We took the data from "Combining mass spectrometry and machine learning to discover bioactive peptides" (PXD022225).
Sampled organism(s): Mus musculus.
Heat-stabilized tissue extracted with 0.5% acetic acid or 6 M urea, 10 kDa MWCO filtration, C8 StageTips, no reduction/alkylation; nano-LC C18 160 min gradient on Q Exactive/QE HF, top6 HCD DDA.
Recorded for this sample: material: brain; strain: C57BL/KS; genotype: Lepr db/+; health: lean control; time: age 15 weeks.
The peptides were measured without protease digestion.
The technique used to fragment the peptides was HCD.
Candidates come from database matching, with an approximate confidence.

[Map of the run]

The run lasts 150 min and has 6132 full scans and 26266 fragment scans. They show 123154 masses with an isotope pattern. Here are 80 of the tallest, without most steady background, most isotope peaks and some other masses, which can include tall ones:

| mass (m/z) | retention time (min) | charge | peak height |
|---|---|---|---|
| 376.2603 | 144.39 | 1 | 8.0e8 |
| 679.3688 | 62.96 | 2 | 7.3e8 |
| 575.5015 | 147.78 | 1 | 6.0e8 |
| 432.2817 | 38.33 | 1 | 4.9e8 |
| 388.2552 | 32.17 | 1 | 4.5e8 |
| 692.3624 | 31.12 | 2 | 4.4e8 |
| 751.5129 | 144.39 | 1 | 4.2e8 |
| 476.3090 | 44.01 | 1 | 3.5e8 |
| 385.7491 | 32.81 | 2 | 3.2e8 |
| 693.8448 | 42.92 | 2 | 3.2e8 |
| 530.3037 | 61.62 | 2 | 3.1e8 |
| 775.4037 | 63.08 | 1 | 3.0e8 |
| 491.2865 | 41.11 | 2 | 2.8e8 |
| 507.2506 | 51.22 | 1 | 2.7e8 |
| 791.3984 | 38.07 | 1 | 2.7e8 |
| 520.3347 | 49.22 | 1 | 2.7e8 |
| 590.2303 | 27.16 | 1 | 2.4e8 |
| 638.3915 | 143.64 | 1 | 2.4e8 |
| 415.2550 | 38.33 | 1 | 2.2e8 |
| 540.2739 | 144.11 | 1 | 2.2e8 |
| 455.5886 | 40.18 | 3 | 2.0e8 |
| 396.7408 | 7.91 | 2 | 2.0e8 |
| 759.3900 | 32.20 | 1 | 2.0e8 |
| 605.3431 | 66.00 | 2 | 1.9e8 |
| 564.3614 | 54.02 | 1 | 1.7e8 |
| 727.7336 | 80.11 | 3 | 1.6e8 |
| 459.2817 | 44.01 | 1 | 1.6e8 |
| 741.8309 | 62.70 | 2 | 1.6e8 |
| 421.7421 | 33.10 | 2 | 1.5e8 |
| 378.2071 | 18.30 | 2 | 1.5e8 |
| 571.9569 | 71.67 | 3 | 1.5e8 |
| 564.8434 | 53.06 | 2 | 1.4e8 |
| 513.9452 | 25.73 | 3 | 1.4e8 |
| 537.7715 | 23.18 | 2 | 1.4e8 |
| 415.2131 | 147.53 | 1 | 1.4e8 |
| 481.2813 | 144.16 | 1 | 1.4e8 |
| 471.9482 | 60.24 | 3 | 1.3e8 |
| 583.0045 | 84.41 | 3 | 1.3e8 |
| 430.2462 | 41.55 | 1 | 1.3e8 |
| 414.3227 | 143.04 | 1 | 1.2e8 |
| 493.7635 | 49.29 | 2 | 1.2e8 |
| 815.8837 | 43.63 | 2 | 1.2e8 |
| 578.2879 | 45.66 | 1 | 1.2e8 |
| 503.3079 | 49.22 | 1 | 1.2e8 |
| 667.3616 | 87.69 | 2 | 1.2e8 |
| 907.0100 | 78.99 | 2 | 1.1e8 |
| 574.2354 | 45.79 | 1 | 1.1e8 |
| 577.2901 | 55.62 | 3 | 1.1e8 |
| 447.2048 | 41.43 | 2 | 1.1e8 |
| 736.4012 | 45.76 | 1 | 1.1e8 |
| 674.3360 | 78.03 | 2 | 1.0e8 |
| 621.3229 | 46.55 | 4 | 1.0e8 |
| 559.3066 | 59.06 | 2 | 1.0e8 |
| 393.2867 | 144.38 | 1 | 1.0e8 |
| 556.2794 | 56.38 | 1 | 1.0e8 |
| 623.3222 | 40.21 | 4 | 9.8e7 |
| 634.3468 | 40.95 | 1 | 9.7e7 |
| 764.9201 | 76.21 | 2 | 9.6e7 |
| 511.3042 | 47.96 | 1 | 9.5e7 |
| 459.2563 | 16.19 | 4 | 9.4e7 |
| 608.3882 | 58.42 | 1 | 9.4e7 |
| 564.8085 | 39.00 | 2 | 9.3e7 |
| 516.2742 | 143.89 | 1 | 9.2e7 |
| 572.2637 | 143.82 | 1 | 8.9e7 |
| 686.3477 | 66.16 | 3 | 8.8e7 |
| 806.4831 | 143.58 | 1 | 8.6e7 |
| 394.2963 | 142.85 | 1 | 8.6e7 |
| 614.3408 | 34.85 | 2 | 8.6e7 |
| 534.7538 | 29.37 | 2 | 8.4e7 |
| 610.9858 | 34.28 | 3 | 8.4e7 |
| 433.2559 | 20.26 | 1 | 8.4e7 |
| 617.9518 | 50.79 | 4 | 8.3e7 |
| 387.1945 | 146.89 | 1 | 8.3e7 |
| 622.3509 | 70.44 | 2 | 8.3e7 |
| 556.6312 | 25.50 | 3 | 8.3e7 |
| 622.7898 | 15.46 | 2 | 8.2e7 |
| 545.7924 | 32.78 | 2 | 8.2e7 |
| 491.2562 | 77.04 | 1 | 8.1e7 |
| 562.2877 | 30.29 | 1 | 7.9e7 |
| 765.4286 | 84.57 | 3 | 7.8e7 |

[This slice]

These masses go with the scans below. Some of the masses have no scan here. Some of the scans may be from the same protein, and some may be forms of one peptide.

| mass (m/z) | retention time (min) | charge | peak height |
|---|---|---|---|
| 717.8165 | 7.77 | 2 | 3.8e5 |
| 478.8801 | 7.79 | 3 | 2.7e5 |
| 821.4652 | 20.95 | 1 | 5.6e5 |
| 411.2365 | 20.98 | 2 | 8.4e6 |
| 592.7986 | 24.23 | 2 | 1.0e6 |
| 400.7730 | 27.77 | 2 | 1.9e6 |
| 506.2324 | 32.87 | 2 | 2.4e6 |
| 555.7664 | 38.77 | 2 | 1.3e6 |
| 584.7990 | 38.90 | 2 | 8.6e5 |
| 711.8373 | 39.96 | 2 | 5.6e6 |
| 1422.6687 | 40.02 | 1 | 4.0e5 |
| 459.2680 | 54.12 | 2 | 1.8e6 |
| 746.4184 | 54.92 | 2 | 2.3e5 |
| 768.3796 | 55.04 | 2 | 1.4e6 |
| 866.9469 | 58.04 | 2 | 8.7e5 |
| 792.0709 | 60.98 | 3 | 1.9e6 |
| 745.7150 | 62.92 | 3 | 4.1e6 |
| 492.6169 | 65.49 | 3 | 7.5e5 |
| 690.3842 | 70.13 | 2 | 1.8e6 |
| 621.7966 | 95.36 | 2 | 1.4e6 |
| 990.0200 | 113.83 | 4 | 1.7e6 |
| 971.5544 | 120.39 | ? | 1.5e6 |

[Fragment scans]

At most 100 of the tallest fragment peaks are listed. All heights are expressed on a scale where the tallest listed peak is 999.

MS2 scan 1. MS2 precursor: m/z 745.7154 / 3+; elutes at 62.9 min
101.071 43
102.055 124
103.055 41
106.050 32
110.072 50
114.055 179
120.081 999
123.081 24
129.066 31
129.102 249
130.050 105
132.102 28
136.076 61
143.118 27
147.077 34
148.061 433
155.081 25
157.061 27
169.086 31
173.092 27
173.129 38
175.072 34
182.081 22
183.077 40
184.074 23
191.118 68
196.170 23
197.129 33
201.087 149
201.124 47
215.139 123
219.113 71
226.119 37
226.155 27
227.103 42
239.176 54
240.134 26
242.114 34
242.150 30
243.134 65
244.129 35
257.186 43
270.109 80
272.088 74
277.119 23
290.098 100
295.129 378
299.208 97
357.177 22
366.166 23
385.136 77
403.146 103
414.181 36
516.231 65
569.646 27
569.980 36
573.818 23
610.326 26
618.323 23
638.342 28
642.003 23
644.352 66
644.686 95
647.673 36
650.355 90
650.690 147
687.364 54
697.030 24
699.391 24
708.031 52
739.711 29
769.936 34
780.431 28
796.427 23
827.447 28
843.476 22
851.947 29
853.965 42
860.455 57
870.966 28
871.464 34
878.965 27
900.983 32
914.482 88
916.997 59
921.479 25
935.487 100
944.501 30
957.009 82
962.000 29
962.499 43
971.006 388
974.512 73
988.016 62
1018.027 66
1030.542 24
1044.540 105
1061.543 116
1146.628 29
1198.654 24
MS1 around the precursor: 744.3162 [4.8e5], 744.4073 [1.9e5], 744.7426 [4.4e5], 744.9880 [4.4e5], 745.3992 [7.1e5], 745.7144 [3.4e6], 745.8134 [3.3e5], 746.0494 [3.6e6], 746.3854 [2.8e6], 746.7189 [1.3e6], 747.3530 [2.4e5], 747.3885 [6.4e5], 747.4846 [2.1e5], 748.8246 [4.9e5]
First choice: [Acetyl]-ASSDIQVKELEKRASGQAFE, 0.99
Peak labels:
| m/z | ion |
|---|---|
| 101.071 | immonium Q |
| 102.055 | immonium E |
| 114.055 | b1+ |
| 120.081 | immonium F |
| 130.050 | y1-H2O+ |
| 147.077 | SS-CO internal |
| 148.061 | y1+ |
| 157.061 | SS-H2O internal |
| 173.092 | a2+ |
| 175.072 | SS internal |
| 183.077 | b2-H2O+ |
| 191.118 | AF-CO internal |
| 201.087 | b2+ |
| 215.139 | EL-CO internal |
| 219.113 | AF internal |
| 242.150 | IQ internal |
| 243.134 | EL internal |
| 270.109 | b3-H2O+ |
| 272.088 | SSD-H2O internal |
| 277.119 | y2-H2O+ |
| 290.098 | SSD internal |
| 295.129 | y2+ |
| 357.177 | DIQ internal |
| 366.166 | y3+ |
| 385.136 | b4-H2O+ |
| 403.146 | b4+ |
| 516.231 | b5+ |
| 618.323 | y11++ |
| 708.031 | y19+++ |
| 739.711 | precursor-H2O+++ |
| 796.427 | y14++ |
| 851.947 | y15-NH3++ |
| 860.455 | y15++ |
| 916.997 | y16++ |
| 935.487 | b17++ |
| 962.000 | b18-H2O++ |
| 962.499 | b18-NH3++ |
| 971.006 | b18++ |
| 974.512 | y17++ |
| 1018.027 | y18++ |
| 1044.540 | b19++ |
| 1061.543 | y19++ |

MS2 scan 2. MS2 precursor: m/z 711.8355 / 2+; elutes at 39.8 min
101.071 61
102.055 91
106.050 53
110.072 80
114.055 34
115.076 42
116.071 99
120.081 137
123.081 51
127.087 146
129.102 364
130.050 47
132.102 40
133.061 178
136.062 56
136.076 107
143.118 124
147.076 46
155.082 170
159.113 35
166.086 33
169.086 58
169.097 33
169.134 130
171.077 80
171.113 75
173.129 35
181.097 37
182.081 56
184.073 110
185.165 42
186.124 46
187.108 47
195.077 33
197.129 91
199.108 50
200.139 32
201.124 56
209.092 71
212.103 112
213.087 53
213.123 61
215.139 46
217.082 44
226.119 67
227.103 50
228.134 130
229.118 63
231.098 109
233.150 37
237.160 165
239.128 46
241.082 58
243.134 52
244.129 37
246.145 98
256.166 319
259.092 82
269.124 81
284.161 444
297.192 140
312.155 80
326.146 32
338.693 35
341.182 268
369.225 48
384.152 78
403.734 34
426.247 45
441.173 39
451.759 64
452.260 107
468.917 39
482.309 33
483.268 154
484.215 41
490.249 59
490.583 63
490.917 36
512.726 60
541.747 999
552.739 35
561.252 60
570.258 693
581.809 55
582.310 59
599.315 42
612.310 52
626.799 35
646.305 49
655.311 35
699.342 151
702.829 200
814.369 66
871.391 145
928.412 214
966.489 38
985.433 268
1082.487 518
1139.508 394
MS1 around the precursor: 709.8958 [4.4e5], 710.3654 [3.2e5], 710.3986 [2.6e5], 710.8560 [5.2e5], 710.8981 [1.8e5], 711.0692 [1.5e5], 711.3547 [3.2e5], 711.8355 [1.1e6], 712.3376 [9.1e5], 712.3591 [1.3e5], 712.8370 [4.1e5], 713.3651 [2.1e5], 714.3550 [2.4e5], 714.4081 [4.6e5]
First choice: [Acetyl]-AGLGPGGGDSEGGPRP, 0.99
Peak labels:
| m/z | ion |
|---|---|
| 102.055 | immonium E |
| 114.055 | b1+ |
| 116.071 | y1+ |
| 127.087 | GP-CO internal |
| 143.118 | GL-CO internal |
| 155.082 | GP internal |
| 171.077 | b2+ |
| 171.113 | GL internal |
| 212.103 | GPG internal |
| 217.082 | SE internal |
| 228.134 | GLG internal |
| 256.166 | a3+ |
| 269.124 | GPGG internal |
| 284.161 | b3+ |
| 341.182 | b4+ |
| 369.225 | y3+ |
| 384.152 | PGGGD internal |
| 426.247 | y4+ |
| 483.268 | y5+ |
| 484.215 | y11-H2O++ |
| 541.747 | y12++ |
| 561.252 | y13-H2O++ |
| 570.258 | y13++ |
| 612.310 | y6+ |
| 626.799 | y14++ |
| 646.305 | y15-H2O++ |
| 655.311 | y15++ |
| 699.342 | y7+ |
| 702.829 | precursor-H2O++ |
| 814.369 | y8+ |
| 871.391 | y9+ |
| 928.412 | y10+ |
| 985.433 | y11+ |
| 1082.487 | y12+ |
| 1139.508 | y13+ |

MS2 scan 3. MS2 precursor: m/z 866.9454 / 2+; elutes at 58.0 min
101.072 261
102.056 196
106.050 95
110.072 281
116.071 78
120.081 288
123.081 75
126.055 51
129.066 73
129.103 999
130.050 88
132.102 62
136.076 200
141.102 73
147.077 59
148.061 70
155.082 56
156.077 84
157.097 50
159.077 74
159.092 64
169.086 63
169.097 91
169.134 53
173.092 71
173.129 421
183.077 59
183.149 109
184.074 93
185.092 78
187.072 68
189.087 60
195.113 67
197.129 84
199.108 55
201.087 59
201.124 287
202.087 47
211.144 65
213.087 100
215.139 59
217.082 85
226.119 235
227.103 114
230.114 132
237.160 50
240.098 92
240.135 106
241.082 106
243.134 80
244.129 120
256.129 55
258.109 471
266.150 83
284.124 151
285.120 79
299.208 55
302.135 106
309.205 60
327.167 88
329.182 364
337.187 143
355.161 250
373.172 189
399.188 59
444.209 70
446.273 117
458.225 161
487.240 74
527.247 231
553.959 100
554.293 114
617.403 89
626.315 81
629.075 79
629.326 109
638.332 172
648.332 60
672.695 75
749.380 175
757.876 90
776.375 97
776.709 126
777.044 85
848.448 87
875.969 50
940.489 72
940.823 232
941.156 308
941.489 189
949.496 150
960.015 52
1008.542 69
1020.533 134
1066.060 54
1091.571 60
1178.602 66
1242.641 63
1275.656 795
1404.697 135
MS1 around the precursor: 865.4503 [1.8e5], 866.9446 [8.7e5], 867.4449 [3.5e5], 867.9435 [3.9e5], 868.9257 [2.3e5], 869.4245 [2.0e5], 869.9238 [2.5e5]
First choice: SIQEPSAATVTSDARSL, 0.99
Peak labels:
| m/z | ion |
|---|---|
| 101.072 | immonium Q |
| 102.056 | immonium E |
| 132.102 | y1+ |
| 173.129 | a2+ |
| 201.124 | b2+ |
| 226.119 | AAT-H2O internal |
| 230.114 | SAA internal |
| 244.129 | AAT internal |
| 256.129 | PSA internal |
| 327.167 | PSAA internal |
| 329.182 | b3+ |
| 355.161 | QEP internal |
| 446.273 | y4+ |
| 458.225 | b4+ |
| 629.326 | y13-H2O++ |
| 638.332 | y13++ |
| 648.332 | y6+ |
| 749.380 | y7+ |
| 757.876 | b15++ |
| 848.448 | y8+ |
| 949.496 | y9+ |
| 1020.533 | y10+ |
| 1091.571 | y11+ |
| 1178.602 | y12+ |
| 1275.656 | y13+ |
| 1404.697 | y14+ |

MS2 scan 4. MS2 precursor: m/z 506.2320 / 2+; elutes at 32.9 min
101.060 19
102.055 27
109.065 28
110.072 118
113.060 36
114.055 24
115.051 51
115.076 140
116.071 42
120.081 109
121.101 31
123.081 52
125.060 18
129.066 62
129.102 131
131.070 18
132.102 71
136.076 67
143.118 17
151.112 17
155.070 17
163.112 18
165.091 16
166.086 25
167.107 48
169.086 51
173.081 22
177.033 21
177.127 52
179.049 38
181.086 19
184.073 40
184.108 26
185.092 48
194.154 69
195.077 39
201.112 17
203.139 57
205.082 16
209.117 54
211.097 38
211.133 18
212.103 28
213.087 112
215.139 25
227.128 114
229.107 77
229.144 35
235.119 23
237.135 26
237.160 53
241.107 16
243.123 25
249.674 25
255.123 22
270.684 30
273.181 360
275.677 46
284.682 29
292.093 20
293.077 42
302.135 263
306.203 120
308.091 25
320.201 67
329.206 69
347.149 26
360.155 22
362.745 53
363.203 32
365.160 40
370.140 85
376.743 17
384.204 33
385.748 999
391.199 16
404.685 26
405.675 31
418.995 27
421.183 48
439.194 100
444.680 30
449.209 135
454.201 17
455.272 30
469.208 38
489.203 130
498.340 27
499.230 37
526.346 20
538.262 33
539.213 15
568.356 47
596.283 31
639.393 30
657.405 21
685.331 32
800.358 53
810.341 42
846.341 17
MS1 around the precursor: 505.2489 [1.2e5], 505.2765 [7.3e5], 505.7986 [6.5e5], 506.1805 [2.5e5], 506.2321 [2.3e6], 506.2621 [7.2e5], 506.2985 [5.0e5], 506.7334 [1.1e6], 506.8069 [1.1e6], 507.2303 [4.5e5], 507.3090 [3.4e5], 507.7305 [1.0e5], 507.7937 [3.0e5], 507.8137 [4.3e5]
First choice: NPDFVHPDA, 0.99
Peak labels:
| m/z | ion |
|---|---|
| 110.072 | immonium H |
| 120.081 | immonium F |
| 184.108 | a2+ |
| 195.077 | b2-NH3+ |
| 205.082 | y2+ |
| 211.097 | y4-H2O++ |
| 212.103 | b2+ |
| 302.135 | y3+ |
| 421.183 | y4-H2O+ |
| 439.194 | y4+ |
| 449.209 | y8++ |
| 538.262 | y5+ |
| 685.331 | y6+ |
| 800.358 | y7+ |

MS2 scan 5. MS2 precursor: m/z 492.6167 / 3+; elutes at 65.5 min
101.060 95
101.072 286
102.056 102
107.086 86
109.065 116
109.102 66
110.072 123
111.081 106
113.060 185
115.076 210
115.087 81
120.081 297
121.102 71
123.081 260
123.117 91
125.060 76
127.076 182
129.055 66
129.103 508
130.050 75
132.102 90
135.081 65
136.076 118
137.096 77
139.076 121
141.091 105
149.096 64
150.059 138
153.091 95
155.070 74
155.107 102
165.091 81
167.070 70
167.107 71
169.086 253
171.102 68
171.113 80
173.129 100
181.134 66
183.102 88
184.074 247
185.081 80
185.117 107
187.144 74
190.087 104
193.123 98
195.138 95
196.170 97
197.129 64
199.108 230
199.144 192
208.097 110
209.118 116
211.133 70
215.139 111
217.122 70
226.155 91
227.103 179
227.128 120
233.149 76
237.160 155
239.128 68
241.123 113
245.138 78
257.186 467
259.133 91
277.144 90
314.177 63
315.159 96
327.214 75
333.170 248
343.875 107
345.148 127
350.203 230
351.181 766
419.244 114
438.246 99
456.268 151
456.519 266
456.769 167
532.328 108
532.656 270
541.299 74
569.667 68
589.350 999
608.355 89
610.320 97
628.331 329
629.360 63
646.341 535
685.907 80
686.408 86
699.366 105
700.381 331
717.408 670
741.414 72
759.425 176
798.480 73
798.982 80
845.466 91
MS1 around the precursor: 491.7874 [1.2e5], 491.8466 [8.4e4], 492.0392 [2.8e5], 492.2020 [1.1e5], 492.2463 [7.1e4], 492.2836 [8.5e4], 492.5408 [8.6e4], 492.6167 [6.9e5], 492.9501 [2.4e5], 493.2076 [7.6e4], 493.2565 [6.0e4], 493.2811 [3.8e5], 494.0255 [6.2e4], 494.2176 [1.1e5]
First choice: KTLESSIQGLRIM, 0.99
Peak labels:
| m/z | ion |
|---|---|
| 101.072 | immonium Q |
| 102.056 | immonium E |
| 150.059 | y1+ |
| 315.159 | b6-NH3++ |
| 327.214 | GLR internal |
| 419.244 | y3+ |
| 532.328 | y4+ |
| 541.299 | b5-H2O+ |
| 589.350 | y5+ |
| 628.331 | b6-H2O+ |
| 646.341 | b6+ |
| 700.381 | y6-NH3+ |
| 717.408 | y6+ |
| 741.414 | b7-H2O+ |
| 759.425 | b7+ |

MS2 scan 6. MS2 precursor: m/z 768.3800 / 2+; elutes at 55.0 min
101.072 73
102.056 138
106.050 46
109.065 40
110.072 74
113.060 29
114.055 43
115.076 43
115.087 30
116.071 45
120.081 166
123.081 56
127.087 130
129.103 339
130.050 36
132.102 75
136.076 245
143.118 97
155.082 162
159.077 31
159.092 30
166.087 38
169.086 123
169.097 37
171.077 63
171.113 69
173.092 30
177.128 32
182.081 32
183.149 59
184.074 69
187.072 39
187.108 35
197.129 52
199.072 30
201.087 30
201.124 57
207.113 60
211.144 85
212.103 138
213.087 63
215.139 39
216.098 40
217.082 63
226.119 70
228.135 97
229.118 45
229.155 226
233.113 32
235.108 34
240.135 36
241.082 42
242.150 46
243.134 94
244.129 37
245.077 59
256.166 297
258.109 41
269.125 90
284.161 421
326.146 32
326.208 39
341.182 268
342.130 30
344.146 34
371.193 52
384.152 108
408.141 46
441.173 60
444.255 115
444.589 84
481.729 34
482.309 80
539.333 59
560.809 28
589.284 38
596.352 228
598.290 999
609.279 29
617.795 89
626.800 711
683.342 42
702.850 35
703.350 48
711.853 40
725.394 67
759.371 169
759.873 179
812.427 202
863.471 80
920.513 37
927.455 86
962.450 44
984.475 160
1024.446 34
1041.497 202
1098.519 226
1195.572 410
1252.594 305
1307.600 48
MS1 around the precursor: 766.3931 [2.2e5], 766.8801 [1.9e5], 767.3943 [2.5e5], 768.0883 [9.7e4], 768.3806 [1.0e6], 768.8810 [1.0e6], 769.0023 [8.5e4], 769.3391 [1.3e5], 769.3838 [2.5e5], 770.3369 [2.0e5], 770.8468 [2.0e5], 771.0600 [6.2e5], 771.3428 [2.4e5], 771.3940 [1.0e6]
Against scan 2, the neutral mass is about 113.09 Da heavier. Shared peaks include scan 2's b1+, b2+, b3+ and b4+. Shifted by that mass: that scan's y1+ to 229.155 (y2+ here), y3+ to 482.309 (y4+ here), y4+ to 539.333 (y5+ here), y5+ to 596.352 (y6+ here), y6+ to 725.394 (y7+ here).
First choice: [Acetyl]-AGLGPGGGDSEGGPRPL, 0.99
Peak labels:
| m/z | ion |
|---|---|
| 102.056 | immonium E |
| 114.055 | b1+ |
| 127.087 | GP-CO internal |
| 132.102 | y1+ |
| 143.118 | GL-CO internal |
| 155.082 | GP internal |
| 159.077 | EG-CO internal |
| 171.077 | b2+ |
| 171.113 | GL internal |
| 187.072 | EG internal |
| 199.072 | SE-H2O internal |
| 211.144 | y2-H2O+ |
| 212.103 | GPG internal |
| 217.082 | SE internal |
| 228.135 | GLG internal |
| 229.155 | y2+ |
| 256.166 | a3+ |
| 269.125 | GPGG internal |
| 284.161 | b3+ |
| 341.182 | b4+ |
| 384.152 | PGGGD internal |
| 482.309 | y4+ |
| 539.333 | y5+ |
| 589.284 | y13-H2O++ |
| 596.352 | y6+ |
| 598.290 | y13++ |
| 617.795 | y14-H2O++ |
| 626.800 | y14++ |
| 683.342 | y15++ |
| 702.850 | y16-H2O++ |
| 703.350 | y16-H2O++ M+1 |
| 711.853 | y16++ |
| 725.394 | y7+ |
| 759.371 | precursor-H2O++ |
| 759.873 | precursor-H2O++ M+1 |
| 812.427 | y8+ |
| 927.455 | y9+ |
| 984.475 | y10+ |
| 1041.497 | y11+ |
| 1098.519 | y12+ |
| 1195.572 | y13+ |
| 1252.594 | y14+ |
| 1307.600 | b15+ |

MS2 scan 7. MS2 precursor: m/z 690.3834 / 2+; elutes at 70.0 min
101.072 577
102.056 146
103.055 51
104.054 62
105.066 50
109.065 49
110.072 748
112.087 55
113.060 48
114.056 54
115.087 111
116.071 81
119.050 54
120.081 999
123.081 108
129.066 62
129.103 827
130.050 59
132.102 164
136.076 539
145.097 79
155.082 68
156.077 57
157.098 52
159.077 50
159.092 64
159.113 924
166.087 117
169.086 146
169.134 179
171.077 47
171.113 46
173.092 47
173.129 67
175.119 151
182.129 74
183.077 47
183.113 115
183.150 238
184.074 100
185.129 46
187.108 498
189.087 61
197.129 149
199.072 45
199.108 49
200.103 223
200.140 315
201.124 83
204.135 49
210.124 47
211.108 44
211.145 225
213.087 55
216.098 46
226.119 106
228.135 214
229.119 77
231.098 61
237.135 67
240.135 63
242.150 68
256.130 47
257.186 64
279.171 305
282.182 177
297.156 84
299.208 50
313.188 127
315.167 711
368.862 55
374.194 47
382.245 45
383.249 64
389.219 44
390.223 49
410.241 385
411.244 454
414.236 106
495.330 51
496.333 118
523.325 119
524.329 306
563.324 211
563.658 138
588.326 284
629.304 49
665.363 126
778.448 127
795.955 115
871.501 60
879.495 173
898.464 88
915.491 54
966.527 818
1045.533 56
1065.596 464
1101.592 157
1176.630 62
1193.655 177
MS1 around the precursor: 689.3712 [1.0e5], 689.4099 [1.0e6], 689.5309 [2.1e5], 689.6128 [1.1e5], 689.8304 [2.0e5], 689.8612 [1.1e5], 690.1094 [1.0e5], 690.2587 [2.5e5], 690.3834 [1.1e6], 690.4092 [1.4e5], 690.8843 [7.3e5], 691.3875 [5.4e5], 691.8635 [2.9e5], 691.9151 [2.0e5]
First choice: SVQVSTLRTEFL, 0.99
Peak labels:
| m/z | ion |
|---|---|
| 101.072 | immonium Q |
| 102.056 | immonium E |
| 112.087 | immonium R-NH3 |
| 120.081 | immonium F |
| 132.102 | y1+ |
| 159.113 | a2+ |
| 187.108 | b2+ |
| 279.171 | y2+ |
| 297.156 | b3-H2O+ |
| 315.167 | b3+ |
| 414.236 | b4+ |
| 588.326 | y10-H2O++ |
| 665.363 | y5+ |
| 778.448 | y6+ |
| 871.501 | b8+ |
| 879.495 | y7+ |
| 966.527 | y8+ |
| 1065.596 | y9+ |
| 1101.592 | b10+ |
| 1176.630 | y10-NH3+ |
| 1193.655 | y10+ |

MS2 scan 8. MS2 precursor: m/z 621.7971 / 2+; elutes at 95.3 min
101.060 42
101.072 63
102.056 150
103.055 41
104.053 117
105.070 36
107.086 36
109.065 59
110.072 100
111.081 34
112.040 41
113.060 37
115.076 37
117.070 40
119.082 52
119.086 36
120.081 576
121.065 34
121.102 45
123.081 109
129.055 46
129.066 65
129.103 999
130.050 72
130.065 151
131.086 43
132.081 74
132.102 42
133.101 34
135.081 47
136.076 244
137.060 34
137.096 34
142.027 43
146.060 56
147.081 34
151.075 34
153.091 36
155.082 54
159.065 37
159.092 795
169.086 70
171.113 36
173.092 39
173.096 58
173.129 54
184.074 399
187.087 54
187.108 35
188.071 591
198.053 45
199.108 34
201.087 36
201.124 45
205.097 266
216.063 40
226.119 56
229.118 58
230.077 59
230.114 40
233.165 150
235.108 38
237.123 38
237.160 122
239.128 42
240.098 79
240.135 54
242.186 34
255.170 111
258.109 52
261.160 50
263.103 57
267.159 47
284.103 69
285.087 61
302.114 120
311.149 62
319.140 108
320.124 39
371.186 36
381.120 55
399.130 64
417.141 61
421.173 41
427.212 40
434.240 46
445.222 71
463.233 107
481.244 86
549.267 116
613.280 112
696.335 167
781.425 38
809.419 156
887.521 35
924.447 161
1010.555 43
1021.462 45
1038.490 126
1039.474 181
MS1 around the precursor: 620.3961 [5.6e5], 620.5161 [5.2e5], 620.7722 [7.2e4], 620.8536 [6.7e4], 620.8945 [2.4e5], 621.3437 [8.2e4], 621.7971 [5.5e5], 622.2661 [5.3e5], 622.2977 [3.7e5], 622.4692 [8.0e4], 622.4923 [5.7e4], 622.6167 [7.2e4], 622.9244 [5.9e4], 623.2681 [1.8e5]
First choice: KTGFDFLDNW, 0.99
Peak labels:
| m/z | ion |
|---|---|
| 120.081 | immonium F |
| 159.092 | immonium W |
| 187.087 | y1-H2O+ |
| 205.097 | y1+ |
| 302.114 | y2-NH3+ |
| 319.140 | y2+ |
| 320.124 | GFD internal |
| 417.141 | y3-NH3+ |
| 421.173 | TGFD internal |
| 434.240 | b4+ |
| 549.267 | b5+ |
| 613.280 | precursor-NH3++ |
| 696.335 | b6+ |
| 781.425 | a7+ |
| 809.419 | b7+ |
| 924.447 | b8+ |
| 1021.462 | b9-NH3+ |
| 1038.490 | b9+ |

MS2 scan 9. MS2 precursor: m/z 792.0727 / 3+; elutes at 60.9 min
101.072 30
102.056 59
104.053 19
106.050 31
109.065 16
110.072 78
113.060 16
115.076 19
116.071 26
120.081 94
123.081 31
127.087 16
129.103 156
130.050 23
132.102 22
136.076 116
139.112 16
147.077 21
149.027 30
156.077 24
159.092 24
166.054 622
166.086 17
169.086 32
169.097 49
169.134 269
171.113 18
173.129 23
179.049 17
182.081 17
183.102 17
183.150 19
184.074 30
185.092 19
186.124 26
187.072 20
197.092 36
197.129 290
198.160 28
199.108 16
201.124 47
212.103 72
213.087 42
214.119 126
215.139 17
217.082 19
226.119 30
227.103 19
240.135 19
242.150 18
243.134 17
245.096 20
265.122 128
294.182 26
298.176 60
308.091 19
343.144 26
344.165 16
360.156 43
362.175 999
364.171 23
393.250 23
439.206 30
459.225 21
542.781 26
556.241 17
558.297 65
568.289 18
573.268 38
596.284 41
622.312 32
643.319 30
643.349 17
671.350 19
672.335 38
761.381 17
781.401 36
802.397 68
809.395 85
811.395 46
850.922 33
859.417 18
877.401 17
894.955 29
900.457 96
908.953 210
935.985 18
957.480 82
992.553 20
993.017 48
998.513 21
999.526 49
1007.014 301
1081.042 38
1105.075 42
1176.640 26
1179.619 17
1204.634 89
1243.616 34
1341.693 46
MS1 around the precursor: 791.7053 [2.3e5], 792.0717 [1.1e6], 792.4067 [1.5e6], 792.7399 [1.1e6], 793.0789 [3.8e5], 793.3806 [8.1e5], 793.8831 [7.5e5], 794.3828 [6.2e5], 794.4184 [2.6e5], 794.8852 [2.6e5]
First choice: VNPDFVHPDARSPTSPVPVPVM[Oxidation], 0.90
Peak labels:
| m/z | ion |
|---|---|
| 102.056 | y1-CH4SO+ |
| 104.053 | immonium M |
| 110.072 | immonium H |
| 120.081 | immonium F |
| 166.054 | y1+ |
| 169.134 | PV-CO internal |
| 171.113 | PT-CO internal |
| 185.092 | SP internal |
| 186.124 | a2+ |
| 187.072 | DA internal |
| 197.092 | b2-NH3+ |
| 197.129 | PV internal |
| 199.108 | PT internal |
| 201.124 | y2-CH4SO+ |
| 212.103 | NP internal |
| 213.087 | PD internal |
| 214.119 | b2+ |
| 265.122 | y2+ |
| 294.182 | PVP internal |
| 298.176 | y3-CH4SO+ |
| 344.165 | y3-H2O+ |
| 360.156 | PDF internal |
| 362.175 | y3+ |
| 393.250 | PVPV internal |
| 459.225 | PDFV internal |
| 556.241 | b5-NH3+ |
| 558.297 | y5+ |
| 573.268 | b5+ |
| 596.284 | PDFVH internal |
| 672.335 | b6+ |
| 781.401 | a7+ |
| 809.395 | b7+ |
| 859.417 | b16++ |
| 908.953 | b17++ |
| 957.480 | b18++ |
| 1007.014 | b19++ |
| 1081.042 | y20++ |
| 1105.075 | b21++ |

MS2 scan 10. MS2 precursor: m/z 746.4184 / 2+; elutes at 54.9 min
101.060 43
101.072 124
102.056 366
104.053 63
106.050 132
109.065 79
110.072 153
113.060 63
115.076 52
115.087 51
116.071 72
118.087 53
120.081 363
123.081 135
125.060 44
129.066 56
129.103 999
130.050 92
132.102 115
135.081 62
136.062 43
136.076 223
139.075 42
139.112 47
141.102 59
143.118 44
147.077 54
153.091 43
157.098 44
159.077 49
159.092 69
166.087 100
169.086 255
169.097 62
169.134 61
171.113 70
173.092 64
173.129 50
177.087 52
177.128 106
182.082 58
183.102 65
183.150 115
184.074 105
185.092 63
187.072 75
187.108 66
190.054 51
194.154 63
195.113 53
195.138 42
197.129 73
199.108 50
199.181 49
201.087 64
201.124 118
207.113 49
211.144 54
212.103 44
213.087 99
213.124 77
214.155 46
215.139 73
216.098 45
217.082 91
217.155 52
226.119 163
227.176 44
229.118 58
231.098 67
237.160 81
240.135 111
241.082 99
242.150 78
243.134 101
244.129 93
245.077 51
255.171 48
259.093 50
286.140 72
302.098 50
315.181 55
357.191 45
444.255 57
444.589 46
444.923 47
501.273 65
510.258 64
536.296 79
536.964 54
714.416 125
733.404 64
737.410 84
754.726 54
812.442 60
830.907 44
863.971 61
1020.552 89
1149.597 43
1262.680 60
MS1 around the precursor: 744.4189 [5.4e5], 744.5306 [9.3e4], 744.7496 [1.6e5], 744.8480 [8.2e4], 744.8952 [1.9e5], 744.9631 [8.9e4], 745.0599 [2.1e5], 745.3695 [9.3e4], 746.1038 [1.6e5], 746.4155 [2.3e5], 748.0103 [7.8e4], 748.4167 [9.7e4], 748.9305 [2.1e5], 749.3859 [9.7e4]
First choice: KTLESSIQGLRIM[Oxidation], 0.90
Peak labels:
| m/z | ion |
|---|---|
| 101.072 | immonium Q |
| 102.056 | immonium E |
| 104.053 | immonium M |
| 213.124 | b2-NH3+ |
| 215.139 | y2-CH4SO+ |
| 714.416 | precursor-CH4SO++ |
| 733.404 | y6+ |
| 737.410 | precursor-H2O++ |
| 1020.552 | y9+ |
| 1149.597 | y10+ |
| 1262.680 | y11+ |

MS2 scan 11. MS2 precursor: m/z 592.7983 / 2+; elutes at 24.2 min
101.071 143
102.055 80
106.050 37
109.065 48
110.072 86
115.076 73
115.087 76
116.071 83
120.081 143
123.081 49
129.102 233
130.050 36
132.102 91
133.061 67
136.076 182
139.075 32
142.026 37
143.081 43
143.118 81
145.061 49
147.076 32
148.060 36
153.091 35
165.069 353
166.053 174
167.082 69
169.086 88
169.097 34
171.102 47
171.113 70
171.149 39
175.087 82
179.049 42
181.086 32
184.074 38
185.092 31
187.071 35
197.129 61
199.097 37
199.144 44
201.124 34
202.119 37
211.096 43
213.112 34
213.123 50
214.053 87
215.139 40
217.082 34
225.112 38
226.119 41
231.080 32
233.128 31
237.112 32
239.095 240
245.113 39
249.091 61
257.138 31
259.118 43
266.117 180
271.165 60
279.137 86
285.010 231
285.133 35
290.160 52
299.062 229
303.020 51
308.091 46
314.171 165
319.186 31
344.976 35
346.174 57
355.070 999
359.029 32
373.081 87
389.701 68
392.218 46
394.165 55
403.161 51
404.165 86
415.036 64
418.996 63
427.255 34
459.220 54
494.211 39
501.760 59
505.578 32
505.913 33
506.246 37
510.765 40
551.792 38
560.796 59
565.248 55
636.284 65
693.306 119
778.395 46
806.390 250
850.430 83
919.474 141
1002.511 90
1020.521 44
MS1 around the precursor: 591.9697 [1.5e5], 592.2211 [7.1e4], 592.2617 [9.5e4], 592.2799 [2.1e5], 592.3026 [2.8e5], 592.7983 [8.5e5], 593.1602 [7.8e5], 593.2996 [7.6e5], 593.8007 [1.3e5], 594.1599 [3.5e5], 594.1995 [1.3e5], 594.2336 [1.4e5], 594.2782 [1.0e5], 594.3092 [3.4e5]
First choice: ANGNHAAGILTM[Oxidation]-[Amidated], 0.98
Peak labels:
| m/z | ion |
|---|---|
| 101.071 | y1-CH4SO+ |
| 110.072 | immonium H |
| 165.069 | y1+ |
| 202.119 | y2-CH4SO+ |
| 266.117 | y2+ |
| 494.211 | b5+ |
| 501.760 | b11-H2O++ |
| 510.765 | b11++ |
| 560.796 | precursor-CH4SO++ |
| 565.248 | b6+ |
| 636.284 | b7+ |
| 693.306 | b8+ |
| 778.395 | a9+ |
| 806.390 | b9+ |
| 919.474 | b10+ |
| 1002.511 | b11-H2O+ |
| 1020.521 | b11+ |

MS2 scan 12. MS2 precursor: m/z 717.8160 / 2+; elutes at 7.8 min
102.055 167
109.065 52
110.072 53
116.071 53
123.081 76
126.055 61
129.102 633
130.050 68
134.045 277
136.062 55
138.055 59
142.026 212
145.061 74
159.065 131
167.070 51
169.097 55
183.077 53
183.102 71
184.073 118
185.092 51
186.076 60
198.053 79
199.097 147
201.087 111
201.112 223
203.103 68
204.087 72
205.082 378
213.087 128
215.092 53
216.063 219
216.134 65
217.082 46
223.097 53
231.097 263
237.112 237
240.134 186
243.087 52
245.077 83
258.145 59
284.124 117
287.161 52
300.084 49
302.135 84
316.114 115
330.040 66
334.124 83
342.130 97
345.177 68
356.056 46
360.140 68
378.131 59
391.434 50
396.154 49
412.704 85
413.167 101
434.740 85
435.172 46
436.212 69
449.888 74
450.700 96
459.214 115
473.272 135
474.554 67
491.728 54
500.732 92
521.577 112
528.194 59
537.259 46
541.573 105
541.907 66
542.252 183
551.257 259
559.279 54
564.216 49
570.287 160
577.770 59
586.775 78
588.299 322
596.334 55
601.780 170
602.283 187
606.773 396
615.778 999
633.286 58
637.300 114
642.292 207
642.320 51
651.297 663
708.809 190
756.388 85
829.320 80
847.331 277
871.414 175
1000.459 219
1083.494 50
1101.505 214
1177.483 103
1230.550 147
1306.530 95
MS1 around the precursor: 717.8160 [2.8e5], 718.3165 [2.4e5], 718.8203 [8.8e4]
First choice: KESKDPADETEAD, 0.99
Peak labels:
| m/z | ion |
|---|---|
| 102.055 | immonium E |
| 134.045 | y1+ |
| 169.097 | PA internal |
| 183.077 | EA-H2O internal |
| 185.092 | DP-CO internal |
| 201.087 | EA internal |
| 203.103 | ET-CO internal |
| 205.082 | y2+ |
| 213.087 | DP internal |
| 216.134 | SK internal |
| 217.082 | ES internal |
| 231.097 | ET internal |
| 240.134 | b2-H2O+ |
| 245.077 | DE internal |
| 258.145 | b2+ |
| 284.124 | DPA internal |
| 302.135 | TEA internal |
| 316.114 | y3-H2O+ |
| 334.124 | y3+ |
| 342.130 | ETE-H2O internal |
| 345.177 | b3+ |
| 360.140 | ETE internal |
| 413.167 | PADE internal |
| 435.172 | y4+ |
| 436.212 | b8++ |
| 473.272 | b4+ |
| 491.728 | b9-H2O++ |
| 500.732 | b9++ |
| 542.252 | b10-H2O++ |
| 551.257 | b10++ |
| 564.216 | y5+ |
| 570.287 | b5-H2O+ |
| 588.299 | b5+ |
| 606.773 | b11-H2O++ |
| 615.778 | b11++ |
| 642.292 | b12-H2O++ |
| 651.297 | b12++ |
| 708.809 | precursor-H2O++ |
| 756.388 | b7+ |
| 829.320 | y8-H2O+ |
| 847.331 | y8+ |
| 871.414 | b8+ |
| 1000.459 | b9+ |
| 1083.494 | b10-H2O+ |
| 1101.505 | b10+ |
| 1177.483 | y11+ |
| 1230.550 | b11+ |
| 1306.530 | y12+ |

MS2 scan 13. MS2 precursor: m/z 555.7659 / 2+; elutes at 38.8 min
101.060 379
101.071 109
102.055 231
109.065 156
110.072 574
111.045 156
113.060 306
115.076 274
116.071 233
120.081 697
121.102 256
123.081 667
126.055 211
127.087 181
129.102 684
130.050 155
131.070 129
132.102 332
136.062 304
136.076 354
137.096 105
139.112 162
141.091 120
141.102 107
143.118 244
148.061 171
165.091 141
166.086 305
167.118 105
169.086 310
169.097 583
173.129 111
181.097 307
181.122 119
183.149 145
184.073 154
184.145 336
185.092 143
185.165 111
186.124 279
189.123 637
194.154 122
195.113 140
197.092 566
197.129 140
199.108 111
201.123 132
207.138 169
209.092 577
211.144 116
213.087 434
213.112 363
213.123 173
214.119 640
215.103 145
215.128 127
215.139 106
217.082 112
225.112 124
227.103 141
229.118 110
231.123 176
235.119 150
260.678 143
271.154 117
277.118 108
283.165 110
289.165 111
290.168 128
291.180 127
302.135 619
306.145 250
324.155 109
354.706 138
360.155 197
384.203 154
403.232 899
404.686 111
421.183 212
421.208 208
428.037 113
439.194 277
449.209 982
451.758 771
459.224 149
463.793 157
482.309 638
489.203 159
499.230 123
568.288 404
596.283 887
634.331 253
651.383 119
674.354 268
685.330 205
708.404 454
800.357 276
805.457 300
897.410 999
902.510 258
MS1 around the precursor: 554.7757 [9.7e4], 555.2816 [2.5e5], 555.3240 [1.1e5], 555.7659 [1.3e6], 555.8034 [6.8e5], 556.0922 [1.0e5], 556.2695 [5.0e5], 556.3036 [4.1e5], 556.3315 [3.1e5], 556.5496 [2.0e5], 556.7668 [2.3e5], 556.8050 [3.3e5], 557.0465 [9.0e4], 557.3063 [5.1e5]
Relative to scan 4, the neutral mass is about 99.07 Da heavier. Recurring here: that scan's y3+, y4+, y6+, y7+ and y8++.
First choice: VNPDFVHPDA, 0.99
Peak labels:
| m/z | ion |
|---|---|
| 110.072 | immonium H |
| 120.081 | immonium F |
| 186.124 | a2+ |
| 197.092 | b2-NH3+ |
| 214.119 | b2+ |
| 302.135 | y3+ |
| 360.155 | PDF internal |
| 384.203 | FVH internal |
| 421.183 | y4-H2O+ |
| 439.194 | y4+ |
| 449.209 | y8++ |
| 459.224 | PDFV internal |
| 499.230 | DFVH internal |
| 596.283 | PDFVH internal |
| 685.330 | y6+ |
| 800.357 | y7+ |
| 897.410 | y8+ |

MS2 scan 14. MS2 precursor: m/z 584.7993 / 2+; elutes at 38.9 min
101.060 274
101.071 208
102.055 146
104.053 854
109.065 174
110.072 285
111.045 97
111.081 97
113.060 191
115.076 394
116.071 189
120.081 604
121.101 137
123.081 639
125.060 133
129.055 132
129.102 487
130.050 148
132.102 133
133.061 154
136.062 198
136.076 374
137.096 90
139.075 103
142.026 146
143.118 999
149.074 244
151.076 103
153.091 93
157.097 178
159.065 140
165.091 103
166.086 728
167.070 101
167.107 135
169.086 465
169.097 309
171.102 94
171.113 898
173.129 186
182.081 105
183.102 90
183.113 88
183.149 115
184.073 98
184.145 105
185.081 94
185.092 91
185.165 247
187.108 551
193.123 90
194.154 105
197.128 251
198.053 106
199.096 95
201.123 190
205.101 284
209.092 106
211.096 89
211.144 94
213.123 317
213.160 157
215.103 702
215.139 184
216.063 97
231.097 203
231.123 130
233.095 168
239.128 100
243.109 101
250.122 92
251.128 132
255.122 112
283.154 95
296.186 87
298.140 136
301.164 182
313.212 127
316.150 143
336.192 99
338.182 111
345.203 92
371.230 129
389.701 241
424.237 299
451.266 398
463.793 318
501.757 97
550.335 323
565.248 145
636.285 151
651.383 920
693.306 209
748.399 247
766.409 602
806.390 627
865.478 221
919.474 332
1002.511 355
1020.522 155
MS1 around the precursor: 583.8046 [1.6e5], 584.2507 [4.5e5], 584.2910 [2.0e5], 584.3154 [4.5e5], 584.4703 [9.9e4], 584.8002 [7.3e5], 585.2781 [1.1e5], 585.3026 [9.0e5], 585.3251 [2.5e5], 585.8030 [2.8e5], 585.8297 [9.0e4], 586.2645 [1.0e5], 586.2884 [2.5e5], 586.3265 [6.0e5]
Relative to scan 11, the neutral mass is about 16.00 Da lighter. The peaks in common include scan 11's b6+, b7+, b8+, b9+, b10+ and b11+. Shifted by that mass: that scan's y1+ to 149.074, y2+ to 250.122.
First choice: ANGNHAAGILTM-[Amidated], 0.99
Peak labels:
| m/z | ion |
|---|---|
| 104.053 | immonium M |
| 110.072 | immonium H |
| 149.074 | y1+ |
| 243.109 | b3+ |
| 250.122 | y2+ |
| 501.757 | b11-H2O++ |
| 565.248 | b6+ |
| 636.285 | b7+ |
| 693.306 | b8+ |
| 806.390 | b9+ |
| 919.474 | b10+ |
| 1002.511 | b11-H2O+ |
| 1020.522 | b11+ |

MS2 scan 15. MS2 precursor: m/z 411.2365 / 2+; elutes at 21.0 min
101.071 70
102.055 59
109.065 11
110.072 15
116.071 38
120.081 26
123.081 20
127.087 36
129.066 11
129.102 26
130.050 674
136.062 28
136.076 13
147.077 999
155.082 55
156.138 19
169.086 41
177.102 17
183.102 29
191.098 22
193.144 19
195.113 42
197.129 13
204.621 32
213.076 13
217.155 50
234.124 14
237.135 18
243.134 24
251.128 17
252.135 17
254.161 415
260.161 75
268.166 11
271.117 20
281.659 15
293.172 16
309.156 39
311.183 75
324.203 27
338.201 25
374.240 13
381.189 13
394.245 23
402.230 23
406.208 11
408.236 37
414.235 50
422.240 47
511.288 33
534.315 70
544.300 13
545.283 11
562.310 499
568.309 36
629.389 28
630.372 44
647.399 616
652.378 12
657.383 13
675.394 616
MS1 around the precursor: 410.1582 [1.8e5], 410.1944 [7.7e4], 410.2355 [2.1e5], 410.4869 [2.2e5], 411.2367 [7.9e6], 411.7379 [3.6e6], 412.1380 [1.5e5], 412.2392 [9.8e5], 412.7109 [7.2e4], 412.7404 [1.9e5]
First choice: RPGPPGLQ, 0.98
Peak labels:
| m/z | ion |
|---|---|
| 101.071 | immonium Q |
| 127.087 | PG-CO internal |
| 129.066 | y1-H2O+ |
| 130.050 | y1-NH3+ |
| 147.077 | y1+ |
| 155.082 | PG internal |
| 195.113 | PP internal |
| 204.621 | b4++ |
| 237.135 | b2-NH3+ |
| 243.134 | y2-NH3+ |
| 252.135 | PGP internal |
| 254.161 | b2+ |
| 260.161 | y2+ |
| 268.166 | PGL internal |
| 281.659 | b6++ |
| 293.172 | b3-H2O+ |
| 309.156 | GPPG internal |
| 311.183 | b3+ |
| 338.201 | b7++ |
| 402.230 | precursor-H2O++ |
| 406.208 | PGPPG internal |
| 408.236 | b4+ |
| 414.235 | y4+ |
| 511.288 | y5+ |
| 534.315 | a6+ |
| 544.300 | b6-H2O+ |
| 545.283 | b6-NH3+ |
| 562.310 | b6+ |
| 568.309 | y6+ |
| 647.399 | a7+ |
| 657.383 | b7-H2O+ |
| 675.394 | b7+ |

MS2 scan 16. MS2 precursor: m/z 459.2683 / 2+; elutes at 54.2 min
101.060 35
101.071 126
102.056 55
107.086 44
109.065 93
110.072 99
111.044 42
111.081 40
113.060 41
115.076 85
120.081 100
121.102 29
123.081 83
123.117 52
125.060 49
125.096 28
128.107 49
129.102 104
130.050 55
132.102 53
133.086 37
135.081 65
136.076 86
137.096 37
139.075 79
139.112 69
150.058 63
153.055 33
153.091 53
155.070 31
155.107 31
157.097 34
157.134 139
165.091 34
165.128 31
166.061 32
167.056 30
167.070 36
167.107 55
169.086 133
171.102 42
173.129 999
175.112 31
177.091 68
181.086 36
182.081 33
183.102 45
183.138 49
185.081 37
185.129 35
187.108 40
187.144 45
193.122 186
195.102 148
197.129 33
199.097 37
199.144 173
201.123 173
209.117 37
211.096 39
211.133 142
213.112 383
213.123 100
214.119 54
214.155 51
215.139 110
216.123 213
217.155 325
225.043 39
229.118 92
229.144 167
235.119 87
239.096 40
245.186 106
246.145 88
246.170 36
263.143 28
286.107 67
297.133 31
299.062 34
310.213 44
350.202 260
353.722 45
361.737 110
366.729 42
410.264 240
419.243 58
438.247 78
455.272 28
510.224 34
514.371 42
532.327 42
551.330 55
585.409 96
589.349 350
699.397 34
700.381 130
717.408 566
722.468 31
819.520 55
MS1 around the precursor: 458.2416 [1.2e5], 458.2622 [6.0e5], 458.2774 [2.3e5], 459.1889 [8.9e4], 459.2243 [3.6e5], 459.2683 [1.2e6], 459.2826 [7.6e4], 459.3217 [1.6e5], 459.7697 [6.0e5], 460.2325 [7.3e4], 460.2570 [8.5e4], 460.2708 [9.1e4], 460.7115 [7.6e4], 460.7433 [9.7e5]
Compared with scan 5, this peptide measures about 558.31 Da lighter. Shared peaks include scan 5's y1+, y3+, y4+, y5+ and y6+. Moved by the same mass: that scan's b7+ to 201.123 (b2+ here).
First choice: SIQGLRIM, 0.98
Peak labels:
| m/z | ion |
|---|---|
| 101.071 | immonium Q |
| 150.058 | y1+ |
| 173.129 | a2+ |
| 201.123 | b2+ |
| 263.143 | y2+ |
| 419.243 | y3+ |
| 455.272 | QGLR internal |
| 532.327 | y4+ |
| 589.349 | y5+ |
| 700.381 | y6-NH3+ |
| 717.408 | y6+ |

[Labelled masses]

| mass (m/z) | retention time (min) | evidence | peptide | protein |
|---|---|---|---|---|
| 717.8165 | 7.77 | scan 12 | KESKDPADETEAD | Stmn1 |
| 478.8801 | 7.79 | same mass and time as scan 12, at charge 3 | KESKDPADETEAD | Stmn1 |
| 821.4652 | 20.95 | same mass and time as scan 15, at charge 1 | RPGPPGLQ | Hcrt |
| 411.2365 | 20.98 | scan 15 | RPGPPGLQ | Hcrt |
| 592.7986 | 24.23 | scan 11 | ANGNHAAGILTM[Oxidation]-[Amidated] | Hcrt |
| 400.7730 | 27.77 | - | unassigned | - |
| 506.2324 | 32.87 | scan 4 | NPDFVHPDA | Prkcg |
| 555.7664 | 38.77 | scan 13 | VNPDFVHPDA | Prkcg |
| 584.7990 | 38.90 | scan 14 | ANGNHAAGILTM-[Amidated] | Hcrt |
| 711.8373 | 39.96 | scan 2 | [Acetyl]-AGLGPGGGDSEGGPRP | Prkcg |
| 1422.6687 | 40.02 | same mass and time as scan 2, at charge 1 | [Acetyl]-AGLGPGGGDSEGGPRP | Prkcg |
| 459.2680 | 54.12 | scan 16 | SIQGLRIM | Arpc1a |
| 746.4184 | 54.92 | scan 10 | KTLESSIQGLRIM[Oxidation] | Arpc1a |
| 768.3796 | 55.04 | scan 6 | [Acetyl]-AGLGPGGGDSEGGPRPL | Prkcg |
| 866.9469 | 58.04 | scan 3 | SIQEPSAATVTSDARSL | Uncharacterized protein C1orf198 homolog (Q8C3W1) |
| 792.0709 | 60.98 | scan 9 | VNPDFVHPDARSPTSPVPVPVM[Oxidation] | Prkcg |
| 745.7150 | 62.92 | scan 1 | [Acetyl]-ASSDIQVKELEKRASGQAFE | Stmn1 |
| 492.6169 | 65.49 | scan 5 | KTLESSIQGLRIM | Arpc1a |
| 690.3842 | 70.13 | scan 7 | SVQVSTLRTEFL | Arpc1a |
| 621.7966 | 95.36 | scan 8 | KTGFDFLDNW | Uncharacterized protein C1orf198 homolog (Q8C3W1) |
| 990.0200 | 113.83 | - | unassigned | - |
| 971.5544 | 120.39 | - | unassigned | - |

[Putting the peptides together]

- Scans 1 and 12: 2 peptides of Stathmin (Stmn1, P54227). These scans cover residues 2-21 and 137-149 of its 149 residues.
- Scans 2, 4, 6, 9 and 13: 5 peptides of Protein kinase C gamma type (Prkcg, P63318). These scans cover residues 2-18 and 676-697 of its 697 residues.
- Scans 3 and 8: 2 peptides of Uncharacterized protein C1orf198 homolog (Q8C3W1). These scans cover residues 140-156 and 313-322 of its 322 residues.
- Scans 5, 7, 10 and 16: 3 peptides of Actin-related protein 2/3 complex subunit 1A (Arpc1a, Q9R0Q6). These scans cover residues 236-247 and 358-370 of its 370 residues.
- Scans 11, 14 and 15: 2 peptides of Hypocretin neuropeptide precursor (Hcrt, O55241). These scans cover residues 69-76 and 85-96 of its 130 residues.